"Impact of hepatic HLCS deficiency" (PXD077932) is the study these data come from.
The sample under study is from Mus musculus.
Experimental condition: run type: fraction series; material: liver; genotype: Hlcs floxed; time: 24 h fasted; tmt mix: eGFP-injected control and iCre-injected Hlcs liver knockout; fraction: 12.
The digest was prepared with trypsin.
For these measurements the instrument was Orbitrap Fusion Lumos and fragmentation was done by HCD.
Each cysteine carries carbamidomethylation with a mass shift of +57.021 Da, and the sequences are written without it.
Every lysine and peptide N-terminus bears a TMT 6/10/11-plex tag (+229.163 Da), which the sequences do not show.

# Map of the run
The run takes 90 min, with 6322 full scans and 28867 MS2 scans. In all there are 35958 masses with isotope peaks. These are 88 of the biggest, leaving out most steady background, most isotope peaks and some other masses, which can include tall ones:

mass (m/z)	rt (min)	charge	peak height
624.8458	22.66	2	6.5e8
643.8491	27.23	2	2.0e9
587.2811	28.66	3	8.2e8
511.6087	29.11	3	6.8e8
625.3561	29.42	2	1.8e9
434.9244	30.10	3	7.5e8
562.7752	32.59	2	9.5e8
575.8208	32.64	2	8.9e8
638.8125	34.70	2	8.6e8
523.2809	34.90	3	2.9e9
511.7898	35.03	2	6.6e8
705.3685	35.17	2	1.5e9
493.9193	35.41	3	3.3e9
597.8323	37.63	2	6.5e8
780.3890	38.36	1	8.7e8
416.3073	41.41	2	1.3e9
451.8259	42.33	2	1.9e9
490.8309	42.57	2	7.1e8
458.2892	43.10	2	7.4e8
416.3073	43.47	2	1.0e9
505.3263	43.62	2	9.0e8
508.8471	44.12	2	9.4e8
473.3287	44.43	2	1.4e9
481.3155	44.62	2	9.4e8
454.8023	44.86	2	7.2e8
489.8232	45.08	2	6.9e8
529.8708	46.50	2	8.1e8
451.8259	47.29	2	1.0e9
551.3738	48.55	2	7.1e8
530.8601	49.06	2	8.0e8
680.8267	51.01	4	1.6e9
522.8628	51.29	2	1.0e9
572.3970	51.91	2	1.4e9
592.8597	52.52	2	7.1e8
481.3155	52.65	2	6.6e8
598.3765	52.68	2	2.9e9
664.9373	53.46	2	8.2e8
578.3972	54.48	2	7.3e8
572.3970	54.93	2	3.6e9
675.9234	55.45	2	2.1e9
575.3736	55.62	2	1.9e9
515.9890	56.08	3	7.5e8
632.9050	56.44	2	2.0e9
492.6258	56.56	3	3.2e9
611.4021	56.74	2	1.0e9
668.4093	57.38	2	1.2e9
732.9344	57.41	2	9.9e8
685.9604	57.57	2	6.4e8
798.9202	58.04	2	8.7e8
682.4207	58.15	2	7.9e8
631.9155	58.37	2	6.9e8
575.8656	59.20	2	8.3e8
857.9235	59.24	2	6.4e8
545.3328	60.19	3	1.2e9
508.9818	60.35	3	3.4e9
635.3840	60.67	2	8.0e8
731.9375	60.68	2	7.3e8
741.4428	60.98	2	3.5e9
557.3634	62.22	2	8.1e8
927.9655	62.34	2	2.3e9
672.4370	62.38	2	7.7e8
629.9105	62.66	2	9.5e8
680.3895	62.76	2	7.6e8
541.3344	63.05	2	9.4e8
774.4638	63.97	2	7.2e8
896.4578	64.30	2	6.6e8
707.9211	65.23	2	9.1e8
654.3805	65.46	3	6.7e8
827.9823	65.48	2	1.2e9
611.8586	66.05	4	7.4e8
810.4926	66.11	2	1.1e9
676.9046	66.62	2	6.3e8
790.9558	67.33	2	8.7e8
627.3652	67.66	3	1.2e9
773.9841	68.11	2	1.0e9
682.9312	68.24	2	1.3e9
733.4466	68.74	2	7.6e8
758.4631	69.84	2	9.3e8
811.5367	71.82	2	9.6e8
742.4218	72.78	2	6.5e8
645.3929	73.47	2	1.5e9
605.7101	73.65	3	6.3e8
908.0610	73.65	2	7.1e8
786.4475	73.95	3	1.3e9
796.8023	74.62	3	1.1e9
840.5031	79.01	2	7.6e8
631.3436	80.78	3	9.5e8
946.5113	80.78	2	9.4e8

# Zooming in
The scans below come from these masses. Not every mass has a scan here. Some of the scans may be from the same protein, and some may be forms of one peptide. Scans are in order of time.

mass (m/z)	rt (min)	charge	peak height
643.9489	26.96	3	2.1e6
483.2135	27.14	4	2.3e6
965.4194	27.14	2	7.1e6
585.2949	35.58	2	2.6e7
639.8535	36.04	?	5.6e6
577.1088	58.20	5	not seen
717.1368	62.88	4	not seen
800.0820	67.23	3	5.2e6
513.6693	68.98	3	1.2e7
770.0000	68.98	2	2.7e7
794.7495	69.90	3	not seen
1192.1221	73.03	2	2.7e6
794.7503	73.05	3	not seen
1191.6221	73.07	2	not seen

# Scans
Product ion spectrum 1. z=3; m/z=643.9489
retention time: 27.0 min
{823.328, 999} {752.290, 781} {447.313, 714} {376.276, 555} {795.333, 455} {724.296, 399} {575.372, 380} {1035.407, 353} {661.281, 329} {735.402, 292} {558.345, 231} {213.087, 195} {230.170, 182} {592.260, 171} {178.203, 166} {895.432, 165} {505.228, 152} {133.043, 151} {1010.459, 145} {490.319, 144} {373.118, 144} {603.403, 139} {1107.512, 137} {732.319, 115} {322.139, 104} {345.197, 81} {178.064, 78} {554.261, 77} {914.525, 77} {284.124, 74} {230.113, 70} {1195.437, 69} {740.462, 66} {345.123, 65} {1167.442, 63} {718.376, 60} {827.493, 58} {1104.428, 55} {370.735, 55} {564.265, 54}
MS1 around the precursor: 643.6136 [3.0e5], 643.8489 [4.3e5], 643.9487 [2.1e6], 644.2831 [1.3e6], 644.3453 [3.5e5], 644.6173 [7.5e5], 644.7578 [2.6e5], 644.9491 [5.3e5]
Labelled peaks: 376.276 [y1 +K], 447.313 [y2 +A], 575.372 [y3 +Q], 735.402 [y4 +C], 895.432 [y5 +C], 1010.459 [y6 +D], 1107.512 [y7 +P], 554.261 [y7^2], 345.197 [b1 +D], 505.228 [b2 +C], 592.260 [b3 +S], 752.290 [b4 +C], 823.328 [b5 +A], 1035.407 [b7 +PD], 1195.437 [b8 +C], 558.345 [y3-NH3], 718.376 [y4-NH3], 661.281 [y9-NH3^2], 564.265 [a3], 724.296 [a4], 795.333 [a5], 1167.442 [a8], 213.087 [int(PD)], 284.124 [int(APD)], 373.118 [int(PDC)], 133.043 [imm C(cam)], 230.170 [tag ion]
Possible identities:
1. DCSCAPDCCQAK [99%]
From: Alanine--glyoxylate aminotransferase 2, mitochondrial (Agxt2, Q3UEG6)

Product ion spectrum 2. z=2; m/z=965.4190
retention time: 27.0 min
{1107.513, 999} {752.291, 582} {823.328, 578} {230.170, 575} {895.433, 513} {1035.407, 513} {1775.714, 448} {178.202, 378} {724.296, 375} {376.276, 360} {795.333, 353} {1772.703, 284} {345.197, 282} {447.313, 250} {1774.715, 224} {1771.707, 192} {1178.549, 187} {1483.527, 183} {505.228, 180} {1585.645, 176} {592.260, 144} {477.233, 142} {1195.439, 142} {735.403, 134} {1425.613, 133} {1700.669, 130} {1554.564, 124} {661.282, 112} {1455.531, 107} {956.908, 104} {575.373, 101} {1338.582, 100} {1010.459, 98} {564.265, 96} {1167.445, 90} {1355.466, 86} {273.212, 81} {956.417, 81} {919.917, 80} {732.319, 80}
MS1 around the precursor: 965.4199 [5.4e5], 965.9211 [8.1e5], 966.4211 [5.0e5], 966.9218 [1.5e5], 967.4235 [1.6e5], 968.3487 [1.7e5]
The same neutral mass as scan 1, at another charge and at about the same time. The peaks in common include scan 1's b8, y1, y2, y3, y4, y5, y6 and y7.
Labelled peaks: 376.276 [y1 +K], 447.313 [y2 +A], 575.373 [y3 +Q], 735.403 [y4 +C], 895.433 [y5 +C], 1010.459 [y6 +D], 1107.513 [y7 +P], 1178.549 [y8 +A], 1338.582 [y9 +C], 1425.613 [y10 +S], 1585.645 [y11 +C], 345.197 [b1 +D], 505.228 [b2 +C], 592.260 [b3 +S], 752.291 [b4 +C], 823.328 [b5 +A], 1035.407 [b7 +PD], 1195.439 [b8 +C], 1355.466 [b9 +C], 1483.527 [b10 +Q], 1554.564 [b11 +A], 661.282 [y9-NH3^2], 477.233 [a2], 564.265 [a3], 724.296 [a4], 795.333 [a5], 1167.445 [a8], 1455.531 [a10], 956.417 [precursor-H2O^2], 956.908 [precursor-NH3^2], 230.170 [tag ion]
Possible identities:
1. DCSCAPDCCQAK [99%]
From: Alanine--glyoxylate aminotransferase 2, mitochondrial (Agxt2, Q3UEG6)

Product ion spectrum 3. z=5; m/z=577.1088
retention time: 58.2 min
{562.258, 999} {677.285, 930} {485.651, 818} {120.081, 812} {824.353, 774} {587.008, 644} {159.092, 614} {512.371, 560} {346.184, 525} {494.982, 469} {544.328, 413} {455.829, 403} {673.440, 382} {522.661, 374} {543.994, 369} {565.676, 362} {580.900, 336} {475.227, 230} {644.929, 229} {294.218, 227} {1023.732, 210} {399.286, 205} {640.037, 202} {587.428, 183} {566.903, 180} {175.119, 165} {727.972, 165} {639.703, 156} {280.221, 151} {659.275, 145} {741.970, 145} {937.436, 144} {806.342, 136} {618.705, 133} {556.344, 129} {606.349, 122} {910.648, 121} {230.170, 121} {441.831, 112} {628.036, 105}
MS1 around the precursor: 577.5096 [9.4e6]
Labelled peaks: 175.119 [y1 +R], 346.184 [y3 +GN], 475.227 [y4 +E], 562.258 [y5 +S], 677.285 [y6 +D], 824.353 [y7 +F], 937.436 [y8 +L], 587.428 [b1 +K], 294.218 [b1^2], 399.286 [b3^2 +PL], 910.648 [b4 +L], 455.829 [b4^2], 1023.732 [b5 +L], 512.371 [b5^2], 580.900 [b6^2 +H], 644.929 [b7^2 +Q], 673.440 [b8^2 +G], 741.970 [b9^2 +H], 494.982 [b9^3], 543.994 [b10^3 +M[+15.9949]], 587.008 [b11^3 +E], 659.275 [y6-H2O], 806.342 [y7-H2O], 120.081 [imm F], 159.092 [imm W], 230.170 [tag ion], 544.328 [b10^3 iso1]
Possible identities:
1. KPLLLHQGHM[+15.9949]EWLFDSEGNR [99%]
From: Alanine--glyoxylate aminotransferase 2, mitochondrial (Agxt2, Q3UEG6)

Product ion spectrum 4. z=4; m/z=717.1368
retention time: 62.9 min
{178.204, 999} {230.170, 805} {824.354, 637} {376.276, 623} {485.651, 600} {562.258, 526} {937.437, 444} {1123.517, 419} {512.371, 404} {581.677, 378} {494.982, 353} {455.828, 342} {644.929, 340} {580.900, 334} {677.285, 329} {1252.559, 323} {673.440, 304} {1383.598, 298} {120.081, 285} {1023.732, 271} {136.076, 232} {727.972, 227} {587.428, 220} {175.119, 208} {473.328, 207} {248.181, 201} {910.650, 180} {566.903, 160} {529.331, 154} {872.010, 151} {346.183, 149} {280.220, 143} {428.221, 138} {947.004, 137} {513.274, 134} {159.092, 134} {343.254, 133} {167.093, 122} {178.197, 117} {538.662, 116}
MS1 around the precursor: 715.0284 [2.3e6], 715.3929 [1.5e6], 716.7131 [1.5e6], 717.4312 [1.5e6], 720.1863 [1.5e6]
Compared with scan 3, this peptide measures about 15.99 Da lighter. The peaks in common include scan 3's b8^2, b9^3, y1, y3, y5, y6, y7 and y8. Shifted by that mass, divided by the ion's charge: that scan's b10^3 to 538.662, b11^3 to 581.677.
Labelled peaks: 175.119 [y1 +R], 346.183 [y3 +GN], 562.258 [y5 +SE], 677.285 [y6 +D], 824.354 [y7 +F], 937.437 [y8 +L], 1123.517 [y9 +W], 1252.559 [y10 +E], 1383.598 [y11 +M], 587.428 [b1 +K], 910.650 [b4 +PLL], 455.828 [b4^2], 1023.732 [b5 +L], 512.371 [b5^2], 580.900 [b6^2 +H], 644.929 [b7^2 +Q], 673.440 [b8^2 +G], 494.982 [b9^3 +H], 538.662 [b10^3 +M], 872.010 [b11^2 +E], 581.677 [b11^3], 120.081 [imm F], 159.092 [imm W], 230.170 [tag ion]
Possible identities:
1. KPLLLHQGHMEWLFDSEGNR [99%]
From: Alanine--glyoxylate aminotransferase 2, mitochondrial (Agxt2, Q3UEG6)

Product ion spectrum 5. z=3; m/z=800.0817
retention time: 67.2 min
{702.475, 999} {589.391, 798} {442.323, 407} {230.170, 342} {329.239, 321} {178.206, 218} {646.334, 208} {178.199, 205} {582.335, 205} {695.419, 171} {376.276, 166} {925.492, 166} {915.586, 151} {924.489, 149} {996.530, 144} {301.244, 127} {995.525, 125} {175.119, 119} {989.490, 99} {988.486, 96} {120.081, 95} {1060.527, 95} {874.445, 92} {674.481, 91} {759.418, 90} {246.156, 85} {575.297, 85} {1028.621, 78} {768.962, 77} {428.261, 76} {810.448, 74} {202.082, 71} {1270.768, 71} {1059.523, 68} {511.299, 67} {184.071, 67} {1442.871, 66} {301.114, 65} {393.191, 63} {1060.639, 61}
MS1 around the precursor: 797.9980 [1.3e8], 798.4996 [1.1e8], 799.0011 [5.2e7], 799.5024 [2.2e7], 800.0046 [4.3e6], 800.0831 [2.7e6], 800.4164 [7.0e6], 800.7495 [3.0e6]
Labelled peaks: 175.119 [y1 +R], 246.156 [y2 +A], 393.191 [y3 +M[+15.9949]], 329.239 [b1 +V], 442.323 [b2 +I], 589.391 [b3 +F], 702.475 [b4 +L], 915.586 [b6 +VN], 428.261 [y4-CH4SO], 575.297 [y5-CH4SO], 646.334 [y6-CH4SO], 759.418 [y7-CH4SO], 874.445 [y8-CH4SO], 988.486 [y9-CH4SO], 1059.523 [y10-CH4SO], 301.244 [a1], 674.481 [a4], 184.071 [int(NS-H2O)], 202.082 [int(NS)], 301.114 [int(AND)], 120.081 [imm F], 230.170 [tag ion], 989.490 [y9-CH4SO iso1]
Possible identities:
1. VIFLVNSGSEANDLAM[+15.9949]VM[+15.9949]AR [90%]
From: Alanine--glyoxylate aminotransferase 2, mitochondrial (Agxt2, Q3UEG6)

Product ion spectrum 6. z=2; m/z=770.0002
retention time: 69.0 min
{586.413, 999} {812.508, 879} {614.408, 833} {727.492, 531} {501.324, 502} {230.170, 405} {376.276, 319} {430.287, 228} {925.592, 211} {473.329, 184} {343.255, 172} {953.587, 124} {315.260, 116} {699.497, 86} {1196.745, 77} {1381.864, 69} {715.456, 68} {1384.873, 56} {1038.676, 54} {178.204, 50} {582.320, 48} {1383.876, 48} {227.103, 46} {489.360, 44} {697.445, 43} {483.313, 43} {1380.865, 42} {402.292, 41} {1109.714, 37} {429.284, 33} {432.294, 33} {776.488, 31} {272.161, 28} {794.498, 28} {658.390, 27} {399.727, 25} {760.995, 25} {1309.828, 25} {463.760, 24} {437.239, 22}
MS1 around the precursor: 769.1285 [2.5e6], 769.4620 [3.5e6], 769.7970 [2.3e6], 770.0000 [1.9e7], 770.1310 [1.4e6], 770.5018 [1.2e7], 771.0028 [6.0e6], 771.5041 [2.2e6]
Labelled peaks: 376.276 [y1 +K], 489.360 [y2 +L], 586.413 [y3 +P], 715.456 [y4 +E], 812.508 [y5 +P], 925.592 [y6 +L], 1038.676 [y7 +L], 1109.714 [y8 +A], 1196.745 [y9 +S], 343.255 [b1 +L], 430.287 [b2 +S], 501.324 [b3 +A], 614.408 [b4 +L], 727.492 [b5 +L], 953.587 [b7 +PE], 697.445 [y4-H2O], 794.498 [y5-H2O], 483.313 [b3-H2O], 315.260 [a1], 402.292 [a2], 473.329 [a3], 699.497 [a5], 760.995 [precursor-H2O^2], 227.103 [int(PE)], 272.161 [int(SAL)], 437.239 [int(LPEP)], 230.170 [tag ion]
Possible identities:
1. LSALLPEPLK [99%]
From: Alanine--glyoxylate aminotransferase 2, mitochondrial (Agxt2, Q3UEG6)

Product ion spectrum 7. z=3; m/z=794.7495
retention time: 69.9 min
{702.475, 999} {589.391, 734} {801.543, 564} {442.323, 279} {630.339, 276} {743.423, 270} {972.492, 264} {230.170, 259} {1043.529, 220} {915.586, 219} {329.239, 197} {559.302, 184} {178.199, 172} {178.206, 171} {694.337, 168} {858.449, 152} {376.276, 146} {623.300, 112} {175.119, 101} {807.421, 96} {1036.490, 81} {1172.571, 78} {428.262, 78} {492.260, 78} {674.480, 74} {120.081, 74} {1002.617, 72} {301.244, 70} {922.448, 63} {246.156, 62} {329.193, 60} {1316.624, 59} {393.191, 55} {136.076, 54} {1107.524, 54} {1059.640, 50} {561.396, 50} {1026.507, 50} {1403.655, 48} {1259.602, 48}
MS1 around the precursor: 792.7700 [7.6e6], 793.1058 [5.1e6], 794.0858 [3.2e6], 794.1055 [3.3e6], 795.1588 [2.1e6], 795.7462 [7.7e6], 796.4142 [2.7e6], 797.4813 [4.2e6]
Compared with scan 5, this peptide measures about 16.00 Da lighter. Shared peaks include scan 5's b1, b2, b3, b4, b6, y1, y2 and y3.
Labelled peaks: 175.119 [y1 +R], 246.156 [y2 +A], 393.191 [y3 +M[+15.9949]], 492.260 [y4 +V], 623.300 [y5 +M], 694.337 [y6 +A], 807.421 [y7 +L], 922.448 [y8 +D], 1036.490 [y9 +N], 1107.524 [y10 +A], 329.239 [b1 +V], 442.323 [b2 +I], 589.391 [b3 +F], 702.475 [b4 +L], 801.543 [b5 +V], 915.586 [b6 +N], 1002.617 [b7 +S], 1059.640 [b8 +G], 329.193 [y3-CH4SO], 428.262 [y4-CH4SO], 559.302 [y5-CH4SO], 630.339 [y6-CH4SO], 743.423 [y7-CH4SO], 858.449 [y8-CH4SO], 972.492 [y9-CH4SO], 1043.529 [y10-CH4SO], 1172.571 [y11-CH4SO], 1259.602 [y12-CH4SO], 1316.624 [y13-CH4SO], 1403.655 [y14-CH4SO], 301.244 [a1], 561.396 [a3], 674.480 [a4], 120.081 [imm F], 230.170 [tag ion]
Possible identities:
1. VIFLVNSGSEANDLAMVM[+15.9949]AR [99%]
From: Alanine--glyoxylate aminotransferase 2, mitochondrial (Agxt2, Q3UEG6)

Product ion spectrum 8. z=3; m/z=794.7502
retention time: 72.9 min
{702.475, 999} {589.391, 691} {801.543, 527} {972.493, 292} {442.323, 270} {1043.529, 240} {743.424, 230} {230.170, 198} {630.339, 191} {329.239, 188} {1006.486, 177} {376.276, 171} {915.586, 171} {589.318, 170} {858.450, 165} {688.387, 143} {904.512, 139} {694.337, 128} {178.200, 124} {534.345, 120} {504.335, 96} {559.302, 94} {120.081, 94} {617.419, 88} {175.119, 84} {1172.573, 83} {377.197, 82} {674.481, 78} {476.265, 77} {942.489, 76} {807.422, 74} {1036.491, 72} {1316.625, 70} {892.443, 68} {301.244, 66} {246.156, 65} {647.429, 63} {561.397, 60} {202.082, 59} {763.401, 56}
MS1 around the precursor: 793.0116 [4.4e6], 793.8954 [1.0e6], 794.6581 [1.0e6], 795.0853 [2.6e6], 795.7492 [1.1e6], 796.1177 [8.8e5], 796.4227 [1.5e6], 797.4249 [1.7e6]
Same precursor as scan 7, but 3 min later. A modification may sit on another residue here, which would move the fragments between the two sites. Recurring here: that scan's b4, b5, b6, y1, y2, y6, y7 and y9.
Labelled peaks: 175.119 [y1 +R], 246.156 [y2 +A], 377.197 [y3 +M], 476.265 [y4 +V], 694.337 [y6 +AM[+15.9949]], 807.422 [y7 +L], 1036.491 [y9 +ND], 329.239 [b1 +V], 442.323 [b2 +I], 589.391 [b3 +F], 702.475 [b4 +L], 801.543 [b5 +V], 915.586 [b6 +N], 559.302 [y5-CH4SO], 630.339 [y6-CH4SO], 743.424 [y7-CH4SO], 858.450 [y8-CH4SO], 972.493 [y9-CH4SO], 1043.529 [y10-CH4SO], 1172.573 [y11-CH4SO], 1316.625 [y13-CH4SO], 301.244 [a1], 561.397 [a3], 674.481 [a4], 202.082 [int(NS)], 120.081 [imm F], 230.170 [tag ion]
Possible identities:
1. VIFLVNSGSEANDLAM[+15.9949]VMAR [98%]
From: Alanine--glyoxylate aminotransferase 2, mitochondrial (Agxt2, Q3UEG6)

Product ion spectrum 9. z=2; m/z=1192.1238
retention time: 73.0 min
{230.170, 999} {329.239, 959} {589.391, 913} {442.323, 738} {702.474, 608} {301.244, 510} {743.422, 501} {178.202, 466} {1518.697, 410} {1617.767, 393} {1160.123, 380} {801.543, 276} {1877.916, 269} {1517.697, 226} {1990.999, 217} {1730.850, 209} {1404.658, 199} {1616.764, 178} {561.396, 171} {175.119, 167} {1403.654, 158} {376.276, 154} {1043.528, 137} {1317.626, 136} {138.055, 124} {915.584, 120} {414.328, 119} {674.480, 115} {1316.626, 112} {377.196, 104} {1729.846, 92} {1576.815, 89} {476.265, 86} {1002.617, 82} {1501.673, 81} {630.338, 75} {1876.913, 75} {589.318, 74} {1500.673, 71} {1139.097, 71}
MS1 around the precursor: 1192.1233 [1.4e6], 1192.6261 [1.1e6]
Labelled peaks: 175.119 [y1 +R], 377.196 [y3 +MA], 476.265 [y4 +V], 329.239 [b1 +V], 442.323 [b2 +I], 589.391 [b3 +F], 702.474 [b4 +L], 801.543 [b5 +V], 915.584 [b6 +N], 1002.617 [b7 +S], 630.338 [y6-CH4SO], 743.422 [y7-CH4SO], 1043.528 [y10-CH4SO], 1316.626 [y13-CH4SO], 1403.654 [y14-CH4SO], 1517.697 [y15-CH4SO], 1616.764 [y16-CH4SO], 1729.846 [y17-CH4SO], 1876.913 [y18-CH4SO], 301.244 [a1], 414.328 [a2], 561.396 [a3], 674.480 [a4], 230.170 [tag ion], 1317.626 [y13-CH4SO iso1], 1404.658 [y14-CH4SO iso1], 1518.697 [y15-CH4SO iso1], 1617.767 [y16-CH4SO iso1], 1730.850 [y17-CH4SO iso1], 1877.916 [y18-CH4SO iso1]
Possible identities:
1. VIFLVNSGSEANDLAM[+15.9949]VMAR at M+1 [98%]
From: Alanine--glyoxylate aminotransferase 2, mitochondrial (Agxt2, Q3UEG6)

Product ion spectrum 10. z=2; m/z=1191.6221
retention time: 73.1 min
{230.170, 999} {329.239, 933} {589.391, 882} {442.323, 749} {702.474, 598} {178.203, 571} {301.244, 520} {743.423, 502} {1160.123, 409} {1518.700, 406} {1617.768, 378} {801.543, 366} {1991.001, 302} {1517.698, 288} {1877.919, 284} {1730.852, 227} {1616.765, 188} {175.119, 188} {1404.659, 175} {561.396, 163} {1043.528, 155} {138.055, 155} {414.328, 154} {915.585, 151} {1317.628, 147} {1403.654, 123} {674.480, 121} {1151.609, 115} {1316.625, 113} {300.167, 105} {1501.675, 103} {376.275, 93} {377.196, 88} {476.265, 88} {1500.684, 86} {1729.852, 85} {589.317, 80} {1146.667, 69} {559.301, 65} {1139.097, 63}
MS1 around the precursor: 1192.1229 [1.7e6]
The same neutral mass as scan 8, in a different charge state and at about the same time. Shared peaks include scan 8's b2, b3, b4, b5, b6, y1, y3 and y4.
Labelled peaks: 175.119 [y1 +R], 377.196 [y3 +MA], 476.265 [y4 +V], 329.239 [b1 +V], 442.323 [b2 +I], 589.391 [b3 +F], 702.474 [b4 +L], 801.543 [b5 +V], 915.585 [b6 +N], 1146.667 [b9 +SGS], 559.301 [y5-CH4SO], 743.423 [y7-CH4SO], 1043.528 [y10-CH4SO], 1316.625 [y13-CH4SO], 1403.654 [y14-CH4SO], 1517.698 [y15-CH4SO], 1616.765 [y16-CH4SO], 1729.852 [y17-CH4SO], 301.244 [a1], 414.328 [a2], 561.396 [a3], 674.480 [a4], 230.170 [tag ion], 1317.628 [y13-CH4SO iso1], 1404.659 [y14-CH4SO iso1], 1518.700 [y15-CH4SO iso1]
Possible identities:
1. VIFLVNSGSEANDLAM[+15.9949]VMAR [98%]
From: Alanine--glyoxylate aminotransferase 2, mitochondrial (Agxt2, Q3UEG6)

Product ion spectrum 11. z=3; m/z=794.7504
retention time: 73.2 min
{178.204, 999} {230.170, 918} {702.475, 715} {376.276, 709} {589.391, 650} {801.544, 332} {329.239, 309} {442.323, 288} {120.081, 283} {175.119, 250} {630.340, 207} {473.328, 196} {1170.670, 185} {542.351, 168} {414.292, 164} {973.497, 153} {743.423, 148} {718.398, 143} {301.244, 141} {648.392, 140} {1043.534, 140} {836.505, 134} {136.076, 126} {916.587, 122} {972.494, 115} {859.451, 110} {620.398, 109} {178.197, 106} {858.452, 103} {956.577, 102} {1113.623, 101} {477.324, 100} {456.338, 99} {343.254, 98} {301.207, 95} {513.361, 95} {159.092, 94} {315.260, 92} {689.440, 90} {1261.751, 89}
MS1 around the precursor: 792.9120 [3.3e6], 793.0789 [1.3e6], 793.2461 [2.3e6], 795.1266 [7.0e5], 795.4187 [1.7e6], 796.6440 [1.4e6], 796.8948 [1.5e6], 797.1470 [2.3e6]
Same neutral mass as scan 10, in a different charge state and at about the same time. Recurring here: scan 10's b1, b2, b3, b4, b5 and y1.
Labelled peaks: 175.119 [y1 +R], 329.239 [b1 +V], 442.323 [b2 +I], 589.391 [b3 +F], 702.475 [b4 +L], 801.544 [b5 +V], 630.340 [y6-CH4SO], 743.423 [y7-CH4SO], 858.452 [y8-CH4SO], 972.494 [y9-CH4SO], 1043.534 [y10-CH4SO], 301.244 [a1], 120.081 [imm F], 230.170 [tag ion], 859.451 [y8-CH4SO iso1]
Possible identities:
1. VIFLVNSGSEANDLAM[+15.9949]VMAR [55%]
2. VIFLVNSGSEANDLAMVM[+15.9949]AR [35%]
The fragments leave the site open.
From: Alanine--glyoxylate aminotransferase 2, mitochondrial (Agxt2, Q3UEG6)

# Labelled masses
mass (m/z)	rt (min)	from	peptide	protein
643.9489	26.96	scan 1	DCSCAPDCCQAK	Agxt2
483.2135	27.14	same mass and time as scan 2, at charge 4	DCSCAPDCCQAK	Agxt2
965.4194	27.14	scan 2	DCSCAPDCCQAK	Agxt2
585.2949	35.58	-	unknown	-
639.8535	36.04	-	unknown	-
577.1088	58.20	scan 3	KPLLLHQGHM[+15.9949]EWLFDSEGNR	Agxt2
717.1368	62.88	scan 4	KPLLLHQGHMEWLFDSEGNR	Agxt2
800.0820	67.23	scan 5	VIFLVNSGSEANDLAM[+15.9949]VM[+15.9949]AR	Agxt2
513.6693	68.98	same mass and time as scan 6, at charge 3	LSALLPEPLK	Agxt2
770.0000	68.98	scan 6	LSALLPEPLK	Agxt2
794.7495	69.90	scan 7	VIFLVNSGSEANDLAMVM[+15.9949]AR	Agxt2
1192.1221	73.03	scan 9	VIFLVNSGSEANDLAM[+15.9949]VMAR at M+1	Agxt2
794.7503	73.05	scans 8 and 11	VIFLVNSGSEANDLAM[+15.9949]VMAR	Agxt2
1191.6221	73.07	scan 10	VIFLVNSGSEANDLAM[+15.9949]VMAR	Agxt2

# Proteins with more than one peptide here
- Scans 1, 2, 3, 4, 5, 6, 7, 8, 9, 10 and 11: 4 peptides of Alanine--glyoxylate aminotransferase 2, mitochondrial (Agxt2, Q3UEG6). These scans cover residues 83-102, 152-181 and 250-261 of its 513 residues.